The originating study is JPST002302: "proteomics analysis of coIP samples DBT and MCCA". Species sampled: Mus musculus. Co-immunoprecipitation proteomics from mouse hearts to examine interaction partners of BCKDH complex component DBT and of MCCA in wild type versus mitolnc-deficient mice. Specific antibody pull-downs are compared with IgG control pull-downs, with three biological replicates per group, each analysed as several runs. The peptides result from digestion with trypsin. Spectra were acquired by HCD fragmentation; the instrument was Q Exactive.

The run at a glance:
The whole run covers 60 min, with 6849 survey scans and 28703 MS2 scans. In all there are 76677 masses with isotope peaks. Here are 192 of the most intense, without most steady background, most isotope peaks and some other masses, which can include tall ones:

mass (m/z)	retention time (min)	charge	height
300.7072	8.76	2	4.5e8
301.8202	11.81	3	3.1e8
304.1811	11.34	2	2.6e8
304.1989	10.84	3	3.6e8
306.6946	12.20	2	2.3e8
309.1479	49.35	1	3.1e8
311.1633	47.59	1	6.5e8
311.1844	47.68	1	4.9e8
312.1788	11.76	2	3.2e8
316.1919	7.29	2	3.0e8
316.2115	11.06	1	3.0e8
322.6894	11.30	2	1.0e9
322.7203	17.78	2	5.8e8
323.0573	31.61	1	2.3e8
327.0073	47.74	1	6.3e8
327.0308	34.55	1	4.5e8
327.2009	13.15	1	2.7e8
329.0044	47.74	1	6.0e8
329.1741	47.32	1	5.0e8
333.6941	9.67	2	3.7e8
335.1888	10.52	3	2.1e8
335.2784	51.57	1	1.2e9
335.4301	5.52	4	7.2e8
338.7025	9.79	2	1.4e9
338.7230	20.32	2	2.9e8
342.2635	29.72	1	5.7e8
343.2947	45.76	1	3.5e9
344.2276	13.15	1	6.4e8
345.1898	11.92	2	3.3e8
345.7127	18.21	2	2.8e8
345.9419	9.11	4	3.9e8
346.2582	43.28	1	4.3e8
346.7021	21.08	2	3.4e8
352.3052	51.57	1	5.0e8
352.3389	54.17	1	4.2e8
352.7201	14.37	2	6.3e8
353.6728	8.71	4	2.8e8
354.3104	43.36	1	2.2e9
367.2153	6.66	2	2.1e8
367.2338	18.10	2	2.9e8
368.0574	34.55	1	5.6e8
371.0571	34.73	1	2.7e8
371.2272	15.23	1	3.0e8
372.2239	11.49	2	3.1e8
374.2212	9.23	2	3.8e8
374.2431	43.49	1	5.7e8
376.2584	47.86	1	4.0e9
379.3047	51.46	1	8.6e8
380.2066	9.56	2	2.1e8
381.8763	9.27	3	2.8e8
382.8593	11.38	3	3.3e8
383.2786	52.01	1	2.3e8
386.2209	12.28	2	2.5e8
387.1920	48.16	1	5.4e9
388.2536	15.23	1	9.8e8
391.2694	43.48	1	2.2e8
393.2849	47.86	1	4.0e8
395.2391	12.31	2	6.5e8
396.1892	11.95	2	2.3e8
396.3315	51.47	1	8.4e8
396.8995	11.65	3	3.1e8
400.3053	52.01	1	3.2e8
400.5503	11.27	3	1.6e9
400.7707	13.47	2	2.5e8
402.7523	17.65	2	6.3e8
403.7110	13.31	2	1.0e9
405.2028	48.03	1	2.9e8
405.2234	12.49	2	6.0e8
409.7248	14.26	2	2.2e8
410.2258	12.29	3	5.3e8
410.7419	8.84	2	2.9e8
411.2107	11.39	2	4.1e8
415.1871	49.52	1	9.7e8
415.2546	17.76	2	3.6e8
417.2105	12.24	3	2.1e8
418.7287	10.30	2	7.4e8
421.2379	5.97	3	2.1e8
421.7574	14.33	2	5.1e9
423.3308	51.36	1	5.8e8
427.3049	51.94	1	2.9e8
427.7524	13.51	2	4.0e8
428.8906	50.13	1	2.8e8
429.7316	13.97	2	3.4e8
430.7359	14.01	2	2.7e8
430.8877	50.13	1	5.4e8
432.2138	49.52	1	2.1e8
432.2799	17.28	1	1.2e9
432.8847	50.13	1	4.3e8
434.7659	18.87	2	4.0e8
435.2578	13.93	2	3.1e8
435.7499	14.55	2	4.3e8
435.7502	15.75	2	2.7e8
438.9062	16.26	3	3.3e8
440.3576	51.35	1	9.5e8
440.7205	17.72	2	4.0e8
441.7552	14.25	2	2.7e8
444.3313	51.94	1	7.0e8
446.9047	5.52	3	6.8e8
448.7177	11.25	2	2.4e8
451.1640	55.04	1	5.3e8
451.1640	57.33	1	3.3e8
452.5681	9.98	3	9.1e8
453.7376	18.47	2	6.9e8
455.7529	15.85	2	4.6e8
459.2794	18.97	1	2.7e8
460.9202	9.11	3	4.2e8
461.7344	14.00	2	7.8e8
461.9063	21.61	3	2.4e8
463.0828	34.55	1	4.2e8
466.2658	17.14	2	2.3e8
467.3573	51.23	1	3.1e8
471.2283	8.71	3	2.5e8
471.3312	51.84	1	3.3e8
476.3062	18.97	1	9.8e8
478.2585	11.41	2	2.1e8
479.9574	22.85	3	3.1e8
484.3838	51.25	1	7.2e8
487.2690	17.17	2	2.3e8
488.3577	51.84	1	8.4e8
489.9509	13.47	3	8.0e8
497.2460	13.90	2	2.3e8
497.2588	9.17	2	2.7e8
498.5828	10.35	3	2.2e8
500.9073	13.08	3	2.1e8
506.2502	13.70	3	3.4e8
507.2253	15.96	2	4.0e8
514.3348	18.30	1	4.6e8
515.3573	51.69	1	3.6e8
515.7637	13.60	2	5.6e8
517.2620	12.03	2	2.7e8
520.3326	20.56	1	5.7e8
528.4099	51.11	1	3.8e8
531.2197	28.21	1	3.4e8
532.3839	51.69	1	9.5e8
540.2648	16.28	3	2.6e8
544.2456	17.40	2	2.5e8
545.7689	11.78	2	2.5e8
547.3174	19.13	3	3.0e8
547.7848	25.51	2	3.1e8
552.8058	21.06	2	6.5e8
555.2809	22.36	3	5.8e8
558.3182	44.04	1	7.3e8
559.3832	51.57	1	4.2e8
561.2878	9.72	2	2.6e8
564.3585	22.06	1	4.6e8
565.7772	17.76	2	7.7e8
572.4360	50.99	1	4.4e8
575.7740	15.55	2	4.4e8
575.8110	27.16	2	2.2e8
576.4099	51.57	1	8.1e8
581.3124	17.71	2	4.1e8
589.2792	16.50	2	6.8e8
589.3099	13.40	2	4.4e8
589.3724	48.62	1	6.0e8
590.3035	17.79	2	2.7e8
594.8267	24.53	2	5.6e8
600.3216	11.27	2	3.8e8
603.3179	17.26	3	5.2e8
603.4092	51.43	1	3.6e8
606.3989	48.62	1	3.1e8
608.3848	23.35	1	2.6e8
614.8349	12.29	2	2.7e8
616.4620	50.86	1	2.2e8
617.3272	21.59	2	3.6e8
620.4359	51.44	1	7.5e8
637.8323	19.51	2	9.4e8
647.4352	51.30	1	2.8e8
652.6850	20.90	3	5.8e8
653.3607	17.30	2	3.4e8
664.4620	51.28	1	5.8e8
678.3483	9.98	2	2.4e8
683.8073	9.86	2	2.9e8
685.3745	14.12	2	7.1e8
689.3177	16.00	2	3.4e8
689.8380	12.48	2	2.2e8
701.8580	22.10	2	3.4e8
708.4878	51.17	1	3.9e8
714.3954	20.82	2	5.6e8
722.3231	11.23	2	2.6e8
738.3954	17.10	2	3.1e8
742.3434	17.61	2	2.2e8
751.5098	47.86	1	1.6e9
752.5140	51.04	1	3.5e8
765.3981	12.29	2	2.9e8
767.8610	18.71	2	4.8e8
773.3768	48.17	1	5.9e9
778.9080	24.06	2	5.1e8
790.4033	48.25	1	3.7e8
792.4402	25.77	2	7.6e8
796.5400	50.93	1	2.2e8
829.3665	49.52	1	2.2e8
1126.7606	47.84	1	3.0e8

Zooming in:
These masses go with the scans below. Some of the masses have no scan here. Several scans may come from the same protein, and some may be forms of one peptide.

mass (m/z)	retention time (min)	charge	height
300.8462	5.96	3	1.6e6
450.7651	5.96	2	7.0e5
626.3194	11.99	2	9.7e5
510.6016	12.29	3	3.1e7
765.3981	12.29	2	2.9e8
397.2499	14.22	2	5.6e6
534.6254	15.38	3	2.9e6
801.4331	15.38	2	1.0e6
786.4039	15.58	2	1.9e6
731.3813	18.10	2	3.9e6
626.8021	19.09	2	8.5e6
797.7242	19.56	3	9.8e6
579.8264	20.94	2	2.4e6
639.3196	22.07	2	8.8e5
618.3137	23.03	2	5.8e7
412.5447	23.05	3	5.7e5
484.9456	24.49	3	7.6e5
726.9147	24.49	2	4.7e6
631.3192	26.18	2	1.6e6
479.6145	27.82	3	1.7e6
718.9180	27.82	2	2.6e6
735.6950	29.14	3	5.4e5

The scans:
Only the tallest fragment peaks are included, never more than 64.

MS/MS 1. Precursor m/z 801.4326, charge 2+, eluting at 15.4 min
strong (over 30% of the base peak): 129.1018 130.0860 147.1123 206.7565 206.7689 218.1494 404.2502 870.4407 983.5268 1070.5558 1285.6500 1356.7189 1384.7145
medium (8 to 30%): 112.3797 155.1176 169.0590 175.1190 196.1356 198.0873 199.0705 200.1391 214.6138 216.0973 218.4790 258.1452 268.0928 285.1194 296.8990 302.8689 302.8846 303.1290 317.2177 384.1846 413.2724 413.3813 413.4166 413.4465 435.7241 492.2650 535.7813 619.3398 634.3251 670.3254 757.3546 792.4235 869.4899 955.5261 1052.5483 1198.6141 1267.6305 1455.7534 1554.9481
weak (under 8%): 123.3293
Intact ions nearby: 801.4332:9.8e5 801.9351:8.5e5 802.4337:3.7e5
ID: [Delta:H(2)C(2)]-RGNNTTSLLSQSVAK, very low
Fragment ions: y_1 +K (147.11), y_2 +A (218.15), y_3 +V (317.22), y_4 +S (404.25), y_6 +SQ (619.34), b_6 (670.33), b_7 +S (757.35), b_8 +L (870.44), b_8^2 (435.72), b_9 +L (983.53), b_9^2 (492.27), b_10 +S (1070.56), b_10^2 (535.78), b_11 +Q (1198.61), b_12 +S (1285.65), b_13 +V (1384.71), b_14 +A (1455.75), y_1-18 (129.10), y_1-17 (130.09), y_2-18 (200.14), b_10-18 (1052.55), b_12-18 (1267.63), b_12-18^2 (634.33), a_9 (955.53), a_13 (1356.72), precursor-18^2 (792.42), int NT-18 (198.09), int NT (216.10), int SVA (258.15), int SQS-18 (285.12), int SQS (303.13)

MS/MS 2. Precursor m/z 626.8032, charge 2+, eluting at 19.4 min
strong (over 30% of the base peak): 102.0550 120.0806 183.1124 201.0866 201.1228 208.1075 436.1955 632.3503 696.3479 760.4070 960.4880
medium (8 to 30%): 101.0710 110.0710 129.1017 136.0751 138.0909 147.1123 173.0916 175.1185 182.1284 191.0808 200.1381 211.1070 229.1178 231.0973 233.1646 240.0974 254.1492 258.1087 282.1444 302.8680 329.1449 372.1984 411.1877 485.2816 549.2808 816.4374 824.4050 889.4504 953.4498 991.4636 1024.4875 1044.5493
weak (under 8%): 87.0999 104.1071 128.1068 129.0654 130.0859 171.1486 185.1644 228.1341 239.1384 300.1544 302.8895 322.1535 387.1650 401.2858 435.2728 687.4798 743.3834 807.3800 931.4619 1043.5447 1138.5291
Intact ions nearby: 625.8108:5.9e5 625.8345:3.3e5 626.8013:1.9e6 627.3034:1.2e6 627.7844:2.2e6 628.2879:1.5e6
ID: Q[Deamidated]VAEQFLNM[Oxidation]R, high
Fragment ions: y_1 +R (175.12), y_2 +M[Oxidation] (322.15), y_3 +N (436.20), y_4 +L (549.28), y_5 +F (696.35), y_6 +Q (824.41), y_7 +E (953.45), y_8 +A (1024.49), b_2 +Q[Deamidated]V (229.12), b_3 +A (300.15), y_3-64 (372.20), y_4-64 (485.28), y_5-64 (632.35), y_6-64 (760.41), y_6-17 (807.38), y_7-64 (889.45), y_8-64 (960.49), b_2-18 (211.11), b_3-18 (282.14), b_4-18 (411.19), a_1 (102.06), a_2 (201.12), int AEQ (329.14), imm(Q) (101.07), imm(F) (120.08)

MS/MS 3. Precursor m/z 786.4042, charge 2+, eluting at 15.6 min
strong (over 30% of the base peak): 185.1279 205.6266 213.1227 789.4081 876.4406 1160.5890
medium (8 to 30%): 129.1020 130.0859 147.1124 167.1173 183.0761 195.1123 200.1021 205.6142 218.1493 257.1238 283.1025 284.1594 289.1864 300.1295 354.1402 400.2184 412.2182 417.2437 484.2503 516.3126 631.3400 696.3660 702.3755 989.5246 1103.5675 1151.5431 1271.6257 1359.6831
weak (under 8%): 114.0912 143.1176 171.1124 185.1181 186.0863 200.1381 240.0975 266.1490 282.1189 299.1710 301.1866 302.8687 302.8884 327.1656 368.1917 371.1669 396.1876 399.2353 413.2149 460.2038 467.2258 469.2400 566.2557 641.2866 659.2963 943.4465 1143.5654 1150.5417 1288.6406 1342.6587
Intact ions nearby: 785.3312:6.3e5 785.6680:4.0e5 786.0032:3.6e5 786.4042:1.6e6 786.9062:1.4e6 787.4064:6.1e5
ID: [Acetyl]-AVAQGNLSSADVQAAK, low
Fragment ions: y_1 +K (147.11), y_2 +A (218.15), y_3 +A (289.19), y_4 +Q (417.24), y_5 +V (516.31), y_6 +D (631.34), y_7 +A (702.38), y_8 +S (789.41), y_9 +S (876.44), y_10 +L (989.52), y_11 +N (1103.57), y_12 +G (1160.59), y_13 +Q (1288.64), y_14 +A (1359.68), b_2 +[Acetyl]-AV (213.12), b_3 +A (284.16), b_4 +Q (412.22), b_5 +G (469.24), b_7 +NL (696.37), y_1-18 (129.10), y_1-17 (130.09), y_2-18 (200.14), y_4-18 (399.24), y_4-17 (400.22), y_12-17 (1143.57), y_13-17 (1271.63), y_14-17 (1342.66), b_2-18 (195.11), b_3-18 (266.15), b_6-17 (566.26), a_2 (185.13), int VA-28 (143.12), int VA (171.11), int QG (186.09), int AQ (200.10), int AQG (257.12), int VAQ (299.17), int QGN (300.13), int AQGN (371.17), int QGNL (413.21)

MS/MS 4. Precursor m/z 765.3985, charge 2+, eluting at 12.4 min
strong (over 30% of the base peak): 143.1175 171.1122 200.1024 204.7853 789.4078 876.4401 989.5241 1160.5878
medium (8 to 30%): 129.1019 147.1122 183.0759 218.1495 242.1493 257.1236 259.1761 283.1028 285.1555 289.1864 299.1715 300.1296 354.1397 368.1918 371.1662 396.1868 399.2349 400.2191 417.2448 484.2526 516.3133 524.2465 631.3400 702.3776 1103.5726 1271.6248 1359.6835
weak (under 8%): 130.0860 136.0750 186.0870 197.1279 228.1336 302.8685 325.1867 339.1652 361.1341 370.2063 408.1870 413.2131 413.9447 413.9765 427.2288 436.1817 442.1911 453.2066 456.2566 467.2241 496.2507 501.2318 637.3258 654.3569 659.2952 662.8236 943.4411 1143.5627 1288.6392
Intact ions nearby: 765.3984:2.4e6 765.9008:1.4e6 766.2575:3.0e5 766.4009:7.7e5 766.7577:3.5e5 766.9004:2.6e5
ID: AVAQGNLSSADVQAAK, high
Fragment ions: y_1 +K (147.11), y_2 +A (218.15), y_3 +A (289.19), y_4 +Q (417.24), y_5 +V (516.31), y_6 +D (631.34), y_7 +A (702.38), y_8 +S (789.41), y_9 +S (876.44), y_10 +L (989.52), y_11 +N (1103.57), y_12 +G (1160.59), y_13 +Q (1288.64), y_14 +A (1359.68), b_2 +AV (171.11), b_3 +A (242.15), b_4 +Q (370.21), b_5 +G (427.23), b_7 +NL (654.36), y_1-18 (129.10), y_1-17 (130.09), y_4-18 (399.23), y_4-17 (400.22), y_12-17 (1143.56), y_13-17 (1271.62), b_6-17 (524.25), b_7-17 (637.33), a_2 (143.12), int QG (186.09), int AQ (200.10), int NL (228.13), int AQG (257.12), int GNL (285.16), int VAQ (299.17), int QGN (300.13), int SSAD (361.13), int AQGN (371.17), int QGNL (413.21)

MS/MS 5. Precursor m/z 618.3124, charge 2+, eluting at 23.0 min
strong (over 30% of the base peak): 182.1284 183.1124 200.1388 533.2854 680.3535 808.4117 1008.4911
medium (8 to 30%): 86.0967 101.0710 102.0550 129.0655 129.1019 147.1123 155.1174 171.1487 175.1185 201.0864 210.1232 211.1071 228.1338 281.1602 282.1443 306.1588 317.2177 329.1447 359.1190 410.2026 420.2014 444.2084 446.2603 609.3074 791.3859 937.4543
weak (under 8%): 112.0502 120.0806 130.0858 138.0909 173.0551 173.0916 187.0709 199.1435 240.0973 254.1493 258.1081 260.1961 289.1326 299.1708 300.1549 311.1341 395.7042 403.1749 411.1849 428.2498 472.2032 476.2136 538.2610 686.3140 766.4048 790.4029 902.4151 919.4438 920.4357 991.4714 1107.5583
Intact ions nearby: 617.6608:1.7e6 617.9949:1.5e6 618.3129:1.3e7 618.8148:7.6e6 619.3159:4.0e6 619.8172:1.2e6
ID: QVAEQFLNMR, high
Fragment ions: y_1 +R (175.12), y_2 +M (306.16), y_3 +N (420.20), y_4 +L (533.29), y_5 +F (680.35), y_6 +Q (808.41), y_7 +E (937.45), y_8 +A (1008.49), y_9 +V (1107.56), b_2 +QV (228.13), b_3 +A (299.17), y_2-17 (289.13), y_3-17 (403.17), y_6-17 (791.39), y_7-18 (919.44), y_7-17 (920.44), y_8-17 (991.47), b_2-18 (210.12), b_2-17 (211.11), b_3-18 (281.16), b_3-17 (282.14), b_4-18 (410.20), b_4-17 (411.18), b_5-18 (538.26), b_6-17 (686.31), a_1 (101.07), a_2 (200.14), precursor-18^2 (609.31), int AE-28 (173.09), int AE (201.09), int EQ-18 (240.10), int EQ (258.11), int VAE (300.15), int AEQ-18 (311.13), int AEQ (329.14), int AEQF (476.21), imm(L/I) (86.10), imm(E) (102.06), imm(F) (120.08)

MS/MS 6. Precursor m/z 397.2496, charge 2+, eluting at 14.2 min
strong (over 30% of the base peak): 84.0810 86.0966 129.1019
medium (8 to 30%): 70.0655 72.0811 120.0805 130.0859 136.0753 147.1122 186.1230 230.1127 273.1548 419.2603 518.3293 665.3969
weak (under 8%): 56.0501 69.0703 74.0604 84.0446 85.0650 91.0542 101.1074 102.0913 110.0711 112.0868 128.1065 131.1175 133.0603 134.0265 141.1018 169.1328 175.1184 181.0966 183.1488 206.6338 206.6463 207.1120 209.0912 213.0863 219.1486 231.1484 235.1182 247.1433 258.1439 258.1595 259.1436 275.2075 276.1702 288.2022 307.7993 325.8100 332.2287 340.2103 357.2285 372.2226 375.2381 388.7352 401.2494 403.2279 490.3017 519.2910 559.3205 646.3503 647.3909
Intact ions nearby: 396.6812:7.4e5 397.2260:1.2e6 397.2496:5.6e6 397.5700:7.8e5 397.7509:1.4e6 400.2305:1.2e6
ID: KFVSGKK, high
Fragment ions: y_1 +K (147.11), y_2 +K (275.21), y_3 +G (332.23), y_4 +S (419.26), y_5 +V (518.33), y_6 +F (665.40), b_2 +KF (276.17), b_3 +V (375.24), b_5 +SG (519.29), b_6 +K (647.39), y_1-18 (129.10), y_1-17 (130.09), y_4-18 (401.25), b_2-18 (258.16), b_2-17 (259.14), b_3-18 (357.23), a_1 (101.11), precursor-17^2 (388.74), int SGK (273.15), int VSGK (372.22), imm(V) (72.08), imm(K-17) (84.08), imm(F) (120.08)

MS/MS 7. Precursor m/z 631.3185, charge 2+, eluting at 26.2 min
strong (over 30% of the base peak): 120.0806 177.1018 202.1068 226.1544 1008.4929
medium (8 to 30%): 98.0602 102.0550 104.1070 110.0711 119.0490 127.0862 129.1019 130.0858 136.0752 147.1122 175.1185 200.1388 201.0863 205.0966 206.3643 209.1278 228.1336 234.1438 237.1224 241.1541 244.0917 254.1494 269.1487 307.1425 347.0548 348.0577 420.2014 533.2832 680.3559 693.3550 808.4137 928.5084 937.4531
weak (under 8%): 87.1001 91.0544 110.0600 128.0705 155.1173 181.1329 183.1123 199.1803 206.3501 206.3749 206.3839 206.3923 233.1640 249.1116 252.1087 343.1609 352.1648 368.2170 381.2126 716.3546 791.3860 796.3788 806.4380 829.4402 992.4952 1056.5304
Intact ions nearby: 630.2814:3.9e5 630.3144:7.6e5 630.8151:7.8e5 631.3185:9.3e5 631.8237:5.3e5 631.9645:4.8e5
Compared with scan 5, this peptide measures about 26.01 Da heavier. The peaks in common include that scan's y_1, y_3, y_4, y_5, y_6, y_7 and y_8. Moved by the same mass: that scan's b_2 to 254.15.
ID: [Delta:H(2)C(2)]-QVAEQFLNMR, medium
Fragment ions: y_1 +R (175.12), y_3 +NM (420.20), y_4 +L (533.28), y_5 +F (680.36), y_6 +Q (808.41), y_7 +E (937.45), y_8 +A (1008.49), b_2 +[Delta:H(2)C(2)]-QV (254.15), y_6-17 (791.39), b_2-17 (237.12), a_1 (127.09), a_2 (226.15), imm(E) (102.06), imm(F) (120.08)

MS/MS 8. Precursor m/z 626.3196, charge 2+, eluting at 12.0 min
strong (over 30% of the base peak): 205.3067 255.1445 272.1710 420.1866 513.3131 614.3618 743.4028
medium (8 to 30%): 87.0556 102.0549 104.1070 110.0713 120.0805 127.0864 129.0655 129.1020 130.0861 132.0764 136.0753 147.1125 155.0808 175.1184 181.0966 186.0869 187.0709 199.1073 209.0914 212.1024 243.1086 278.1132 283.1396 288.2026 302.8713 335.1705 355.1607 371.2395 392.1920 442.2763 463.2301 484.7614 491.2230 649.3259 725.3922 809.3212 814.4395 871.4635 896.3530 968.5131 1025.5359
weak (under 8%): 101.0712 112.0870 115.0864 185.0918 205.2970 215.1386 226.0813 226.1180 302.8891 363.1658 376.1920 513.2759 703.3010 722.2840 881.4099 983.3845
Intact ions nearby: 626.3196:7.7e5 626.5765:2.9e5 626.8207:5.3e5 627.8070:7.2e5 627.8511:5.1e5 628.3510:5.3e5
ID: EPGPGAETAAVPR, high
Fragment ions: y_1 +R (175.12), y_2 +P (272.17), y_3 +V (371.24), y_4 +A (442.28), y_5 +A (513.31), y_6 +T (614.36), y_7 +E (743.40), y_8 +A (814.44), y_9 +G (871.46), y_10 +P (968.51), y_10^2 (484.76), y_11 +G (1025.54), y_11^2 (513.28), y_2-17 (255.14), y_7-18 (725.39), b_2-18 (209.09), b_4-18 (363.17), b_5-18 (420.19), b_6-18 (491.22), a_1 (102.05), a_2 (199.11), int GA-28 (101.07), int PG-28 (127.09), int GA (129.07), int PG (155.08), int GPG (212.10), int PGA (226.12), int GPGA (283.14), int PGAE (355.16), imm(R-17) (112.09)

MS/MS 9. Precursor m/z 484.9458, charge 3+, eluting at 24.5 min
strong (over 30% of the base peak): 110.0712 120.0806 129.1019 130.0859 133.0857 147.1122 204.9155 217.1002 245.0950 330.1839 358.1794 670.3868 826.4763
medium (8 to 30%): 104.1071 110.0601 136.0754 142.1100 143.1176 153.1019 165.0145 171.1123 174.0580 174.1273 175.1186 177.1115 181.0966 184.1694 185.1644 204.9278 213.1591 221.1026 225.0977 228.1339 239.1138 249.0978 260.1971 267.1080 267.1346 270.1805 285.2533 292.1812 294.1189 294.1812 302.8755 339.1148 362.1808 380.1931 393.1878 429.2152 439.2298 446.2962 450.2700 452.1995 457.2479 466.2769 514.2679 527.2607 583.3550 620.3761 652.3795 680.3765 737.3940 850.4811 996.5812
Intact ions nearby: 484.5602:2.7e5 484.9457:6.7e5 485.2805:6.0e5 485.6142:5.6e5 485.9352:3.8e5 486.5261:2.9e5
ID: [Acetyl]-MALVGLGVSHSVLK, fairly high
Fragment ions: y_1 +K (147.11), y_2 +L (260.20), y_4 +SV (446.30), y_5 +H (583.36), y_5^2 (292.18), y_6 +S (670.39), y_8 +GV (826.48), y_10 +GL (996.58), b_1 +[Acetyl]-M (174.06), b_2 +A (245.10), b_3 +L (358.18), b_4 +V (457.25), b_5 +G (514.27), y_1-18 (129.10), y_1-17 (130.09), y_6-18 (652.38), a_2 (217.10), a_3 (330.18), int GLG (228.13), int LVG (270.18), imm(H) (110.07)

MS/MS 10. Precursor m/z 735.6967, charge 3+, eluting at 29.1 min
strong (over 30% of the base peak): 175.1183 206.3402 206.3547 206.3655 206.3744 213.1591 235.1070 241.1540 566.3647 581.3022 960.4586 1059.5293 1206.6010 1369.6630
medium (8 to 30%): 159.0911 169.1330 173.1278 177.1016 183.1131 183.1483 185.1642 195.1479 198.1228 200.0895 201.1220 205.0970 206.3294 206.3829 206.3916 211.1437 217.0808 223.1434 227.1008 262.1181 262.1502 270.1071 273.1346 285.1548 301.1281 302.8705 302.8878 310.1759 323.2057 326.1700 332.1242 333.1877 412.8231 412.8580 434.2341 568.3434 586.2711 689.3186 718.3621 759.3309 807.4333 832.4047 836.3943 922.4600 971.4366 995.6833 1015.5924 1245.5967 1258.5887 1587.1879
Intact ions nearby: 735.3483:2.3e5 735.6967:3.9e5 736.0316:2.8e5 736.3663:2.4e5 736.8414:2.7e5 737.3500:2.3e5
ID: [Delta:H(2)C(2)]-ITSEELHYFVQNHFTSAR, fairly high
Fragment ions: y_1 +R (175.12), y_3 +SA (333.19), y_4 +T (434.23), y_5 +F (581.30), y_6 +H (718.36), y_7 +N (832.40), y_8 +Q (960.46), y_9 +V (1059.53), y_10 +F (1206.60), y_11 +Y (1369.66), b_2 +[Delta:H(2)C(2)]-IT (241.15), b_5 +SEE (586.27), b_2-18 (223.14), b_3-18 (310.18), a_2 (213.16)

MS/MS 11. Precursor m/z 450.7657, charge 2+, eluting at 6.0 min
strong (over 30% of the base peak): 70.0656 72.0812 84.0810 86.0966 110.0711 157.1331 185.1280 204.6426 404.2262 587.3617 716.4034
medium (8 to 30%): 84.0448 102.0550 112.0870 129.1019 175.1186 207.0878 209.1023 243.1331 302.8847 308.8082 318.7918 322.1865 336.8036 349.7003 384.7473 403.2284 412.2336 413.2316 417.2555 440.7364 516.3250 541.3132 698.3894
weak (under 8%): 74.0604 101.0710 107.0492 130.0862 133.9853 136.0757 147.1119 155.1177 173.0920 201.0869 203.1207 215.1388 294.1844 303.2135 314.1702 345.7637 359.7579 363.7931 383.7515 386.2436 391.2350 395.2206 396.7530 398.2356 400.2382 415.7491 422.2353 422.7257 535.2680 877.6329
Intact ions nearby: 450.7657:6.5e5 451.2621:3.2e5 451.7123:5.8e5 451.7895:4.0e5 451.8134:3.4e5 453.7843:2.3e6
ID: ALEAVNKR, high
Fragment ions: y_1 +R (175.12), y_2 +K (303.21), y_3 +N (417.26), y_4 +V (516.33), y_5 +A (587.36), y_5^2 (294.18), y_6 +E (716.40), b_2 +AL (185.13), b_3 +E (314.17), y_6-18 (698.39), y_6-18^2 (349.70), a_2 (157.13), int EA-28 (173.09), int EA (201.09), int LE-28 (215.14), int LE (243.13), imm(V) (72.08), imm(E-18) (84.04), imm(K-17) (84.08), imm(L/I) (86.10), imm(E) (102.06), imm(R-17) (112.09)

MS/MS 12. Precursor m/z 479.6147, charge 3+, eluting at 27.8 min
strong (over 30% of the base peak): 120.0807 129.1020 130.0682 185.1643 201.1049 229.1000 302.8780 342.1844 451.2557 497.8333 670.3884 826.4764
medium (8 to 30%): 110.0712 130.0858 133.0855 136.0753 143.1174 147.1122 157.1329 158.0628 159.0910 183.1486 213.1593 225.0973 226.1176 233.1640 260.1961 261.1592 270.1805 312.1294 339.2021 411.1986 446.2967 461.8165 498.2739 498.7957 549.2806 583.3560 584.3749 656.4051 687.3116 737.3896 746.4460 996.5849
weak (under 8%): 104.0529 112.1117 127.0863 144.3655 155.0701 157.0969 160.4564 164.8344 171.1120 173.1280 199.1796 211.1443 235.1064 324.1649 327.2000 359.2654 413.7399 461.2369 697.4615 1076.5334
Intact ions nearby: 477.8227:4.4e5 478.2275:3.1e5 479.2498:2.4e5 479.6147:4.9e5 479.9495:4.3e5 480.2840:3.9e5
Against scan 9, the neutral mass is about 15.99 Da lighter. The peaks in common include scan 9's y_1, y_2, y_4, y_5, y_6, y_8 and y_10. Moved by the same mass: that scan's b_1 to 158.06, b_2 to 229.10, b_3 to 342.18, b_5 to 498.27.
ID: [Delta:H(2)C(2)]-MALVGLGVSHSVLK, fairly high
Fragment ions: y_1 +K (147.11), y_2 +L (260.20), y_3 +V (359.27), y_4 +S (446.30), y_5 +H (583.36), y_6 +S (670.39), y_8 +GV (826.48), y_8^2 (413.74), y_10 +GL (996.58), y_10^2 (498.80), b_1 +[Delta:H(2)C(2)]-M (158.06), b_2 +A (229.10), b_3 +L (342.18), b_5 +VG (498.27), y_1-18 (129.10), y_1-17 (130.09), a_1 (130.07), a_2 (201.10), int GL-28 (143.12), int VG (157.10), int GL (171.11), int LV-28 (185.16), int LV (213.16), int SH (225.10), int LVG (270.18), int SHS (312.13), int VSH (324.16), int VGLG (327.20), int VSHS (411.20), imm(M) (104.05), imm(H) (110.07)

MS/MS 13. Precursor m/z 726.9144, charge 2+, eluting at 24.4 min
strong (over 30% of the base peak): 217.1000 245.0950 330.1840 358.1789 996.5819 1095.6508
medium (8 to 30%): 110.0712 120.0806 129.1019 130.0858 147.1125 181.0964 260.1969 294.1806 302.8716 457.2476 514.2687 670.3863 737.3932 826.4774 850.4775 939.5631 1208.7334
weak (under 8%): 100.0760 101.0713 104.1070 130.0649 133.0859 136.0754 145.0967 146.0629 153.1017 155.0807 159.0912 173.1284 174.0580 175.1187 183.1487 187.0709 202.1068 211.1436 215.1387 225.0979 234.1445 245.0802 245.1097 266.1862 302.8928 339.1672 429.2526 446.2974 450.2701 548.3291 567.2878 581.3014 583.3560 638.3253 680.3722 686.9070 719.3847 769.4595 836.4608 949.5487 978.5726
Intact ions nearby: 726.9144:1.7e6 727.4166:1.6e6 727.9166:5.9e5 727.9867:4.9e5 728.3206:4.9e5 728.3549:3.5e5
Same neutral mass as scan 9, at another charge and at about the same time. Shared peaks include scan 9's b_5, y_1, y_2, y_4, y_5, y_6, y_8 and y_10.
ID: [Acetyl]-MALVGLGVSHSVLK, fairly high
Fragment ions: y_1 +K (147.11), y_2 +L (260.20), y_4 +SV (446.30), y_5 +H (583.36), y_6 +S (670.39), y_7 +V (769.46), y_8 +G (826.48), y_9 +L (939.56), y_10 +G (996.58), y_11 +V (1095.65), y_11^2 (548.33), y_12 +L (1208.73), b_1 +[Acetyl]-M (174.06), b_2 +A (245.10), b_3 +L (358.18), b_4 +V (457.25), b_5 +G (514.27), y_1-18 (129.10), y_1-17 (130.09), y_10-18 (978.57), a_1 (146.06), a_2 (217.10), a_3 (330.18), a_4 (429.25), int SH (225.10), imm(H) (110.07)

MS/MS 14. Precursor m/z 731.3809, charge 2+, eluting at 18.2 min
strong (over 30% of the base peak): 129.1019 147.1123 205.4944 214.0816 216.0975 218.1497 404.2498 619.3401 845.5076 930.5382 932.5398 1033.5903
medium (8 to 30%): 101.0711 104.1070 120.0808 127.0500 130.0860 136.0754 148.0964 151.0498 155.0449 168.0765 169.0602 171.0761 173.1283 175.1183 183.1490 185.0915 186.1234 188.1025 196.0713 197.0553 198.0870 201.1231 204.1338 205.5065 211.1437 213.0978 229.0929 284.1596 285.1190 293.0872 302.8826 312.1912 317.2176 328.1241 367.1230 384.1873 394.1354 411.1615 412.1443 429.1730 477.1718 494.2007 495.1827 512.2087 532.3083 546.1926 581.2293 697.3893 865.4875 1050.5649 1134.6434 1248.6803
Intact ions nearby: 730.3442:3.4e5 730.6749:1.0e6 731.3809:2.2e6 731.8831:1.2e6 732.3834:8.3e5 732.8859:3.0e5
ID: [Acetyl]-GNNTTSLLSQSVAK, medium
Fragment ions: y_1 +K (147.11), y_2 +A (218.15), y_3 +V (317.22), y_4 +S (404.25), y_5 +Q (532.31), y_6 +S (619.34), y_8 +LL (845.51), y_9 +S (932.54), y_10 +T (1033.59), y_11 +T (1134.64), y_12 +N (1248.68), b_2 +[Acetyl]-GN (214.08), b_3 +N (328.12), b_4 +T (429.17), y_1-18 (129.10), y_1-17 (130.09), y_2-17 (201.12), b_2-18 (196.07), b_2-17 (197.06), b_4-18 (411.16), b_4-17 (412.14), b_5-18 (512.21), int NT-28 (188.10), int NT-18 (198.09), int NT (216.10), int NN (229.09), imm(Q) (101.07)

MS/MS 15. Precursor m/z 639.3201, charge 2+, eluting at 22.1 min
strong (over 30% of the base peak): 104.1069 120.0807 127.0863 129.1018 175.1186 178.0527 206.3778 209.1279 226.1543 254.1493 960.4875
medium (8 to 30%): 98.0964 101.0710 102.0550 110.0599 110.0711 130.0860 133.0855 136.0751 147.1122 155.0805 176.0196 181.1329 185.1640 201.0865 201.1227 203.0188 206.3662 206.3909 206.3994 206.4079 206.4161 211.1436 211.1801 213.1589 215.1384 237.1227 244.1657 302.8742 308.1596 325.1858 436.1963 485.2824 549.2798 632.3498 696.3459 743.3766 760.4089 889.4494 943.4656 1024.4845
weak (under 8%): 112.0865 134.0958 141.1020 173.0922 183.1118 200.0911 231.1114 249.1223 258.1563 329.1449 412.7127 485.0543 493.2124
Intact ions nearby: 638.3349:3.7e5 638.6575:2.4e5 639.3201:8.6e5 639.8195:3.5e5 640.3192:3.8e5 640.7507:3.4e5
Compared with scan 2, the neutral mass is about 25.03 Da heavier. Shared peaks include scan 2's y_1, y_3, y_4, y_5 and y_8. Moved by the same mass: that scan's b_2 to 254.15, b_3 to 325.19.
ID: [Delta:H(2)C(2)]-QVAEQFLNM[Oxidation]R, fairly high
Fragment ions: y_1 +R (175.12), y_3 +NM[Oxidation] (436.20), y_4 +L (549.28), y_5 +F (696.35), y_8 +AEQ (1024.48), b_1 +[Delta:H(2)C(2)]-Q (155.08), b_2 +V (254.15), b_3 +A (325.19), y_2-64 (258.16), y_4-64 (485.28), y_5-64 (632.35), y_6-64 (760.41), y_7-64 (889.45), y_8-64 (960.49), b_2-17 (237.12), b_3-17 (308.16), a_1 (127.09), a_2 (226.15), int AEQ (329.14), imm(Q) (101.07), imm(E) (102.06), imm(R-17) (112.09), imm(F) (120.08)

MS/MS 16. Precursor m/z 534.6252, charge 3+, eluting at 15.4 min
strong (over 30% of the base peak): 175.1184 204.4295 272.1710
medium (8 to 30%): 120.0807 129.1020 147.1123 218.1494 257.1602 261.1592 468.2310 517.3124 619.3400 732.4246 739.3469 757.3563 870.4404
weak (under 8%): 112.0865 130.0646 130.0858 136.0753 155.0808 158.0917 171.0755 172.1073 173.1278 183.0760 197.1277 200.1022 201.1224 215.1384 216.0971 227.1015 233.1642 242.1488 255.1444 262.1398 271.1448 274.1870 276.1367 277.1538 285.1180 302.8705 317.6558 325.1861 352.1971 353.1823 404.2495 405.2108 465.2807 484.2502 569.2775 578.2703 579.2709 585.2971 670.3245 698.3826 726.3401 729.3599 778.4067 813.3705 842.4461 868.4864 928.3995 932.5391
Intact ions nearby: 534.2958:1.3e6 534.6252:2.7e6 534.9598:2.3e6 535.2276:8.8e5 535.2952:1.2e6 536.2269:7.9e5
ID: [Delta:H(2)C(2)]-RGNNTTSLLSQSVAK, low
Fragment ions: y_1 +K (147.11), y_2 +A (218.15), y_4 +SV (404.25), y_6 +SQ (619.34), y_7 +L (732.42), y_9 +SL (932.54), b_4 (468.23), b_5 +T (569.28), b_6 +T (670.32), b_7 +S (757.36), b_8 +L (870.44), y_1-18 (129.10), y_1-17 (130.09), y_2-17 (201.12), b_5-18^2 (276.14), b_7-18 (739.35), a_7 (729.36), a_8 (842.45), imm(R-17) (112.09)

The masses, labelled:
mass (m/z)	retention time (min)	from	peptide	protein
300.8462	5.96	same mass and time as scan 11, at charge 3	ALEAVNKR	Nt5c1a
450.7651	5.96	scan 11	ALEAVNKR	Nt5c1a
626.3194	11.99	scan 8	EPGPGAETAAVPR	Nt5c1a
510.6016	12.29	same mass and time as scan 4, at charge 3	AVAQGNLSSADVQAAK	Uqcrc2
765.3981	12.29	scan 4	AVAQGNLSSADVQAAK	Uqcrc2
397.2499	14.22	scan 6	KFVSGKK	Uqcrc2
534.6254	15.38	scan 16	[Delta:H(2)C(2)]-RGNNTTSLLSQSVAK (uncertain)	Uqcrc2, if the peptide is right
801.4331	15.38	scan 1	[Delta:H(2)C(2)]-RGNNTTSLLSQSVAK (only a guess)	Uqcrc2, if the peptide is right
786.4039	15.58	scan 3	[Acetyl]-AVAQGNLSSADVQAAK (only a guess)	Uqcrc2, if the peptide is right
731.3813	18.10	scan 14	[Acetyl]-GNNTTSLLSQSVAK (uncertain)	Uqcrc2, if the peptide is right
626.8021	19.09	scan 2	Q[Deamidated]VAEQFLNM[Oxidation]R	Uqcrc2
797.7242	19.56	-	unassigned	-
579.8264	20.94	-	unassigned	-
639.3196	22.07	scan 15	[Delta:H(2)C(2)]-QVAEQFLNM[Oxidation]R	Uqcrc2
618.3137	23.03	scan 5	QVAEQFLNMR	Uqcrc2
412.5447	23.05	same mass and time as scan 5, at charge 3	QVAEQFLNMR	Uqcrc2
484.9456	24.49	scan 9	[Acetyl]-MALVGLGVSHSVLK	Uqcrc2
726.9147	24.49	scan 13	[Acetyl]-MALVGLGVSHSVLK	Uqcrc2
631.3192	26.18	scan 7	[Delta:H(2)C(2)]-QVAEQFLNMR (uncertain)	Uqcrc2, if the peptide is right
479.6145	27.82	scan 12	[Delta:H(2)C(2)]-MALVGLGVSHSVLK	Uqcrc2
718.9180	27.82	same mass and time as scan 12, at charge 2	[Delta:H(2)C(2)]-MALVGLGVSHSVLK	Uqcrc2
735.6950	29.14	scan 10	[Delta:H(2)C(2)]-ITSEELHYFVQNHFTSAR	Uqcrc2

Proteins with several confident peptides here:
- Scans 2, 4, 5, 6, 9, 10, 12, 13 and 15: 5 peptides of Cytochrome b-c1 complex subunit 2, mitochondrial (Uqcrc2, Q9DB77). These scans cover residues 200-241, 360-375 and 430-436 of its 453 residues. Scans 1, 3, 7, 14 and 16 may belong here too.
- Scans 8 and 11: 2 peptides of Cytosolic 5'-nucleotidase 1A (Nt5c1a, A3KFX0). These scans cover residues 11-23 and 99-106 of its 365 residues.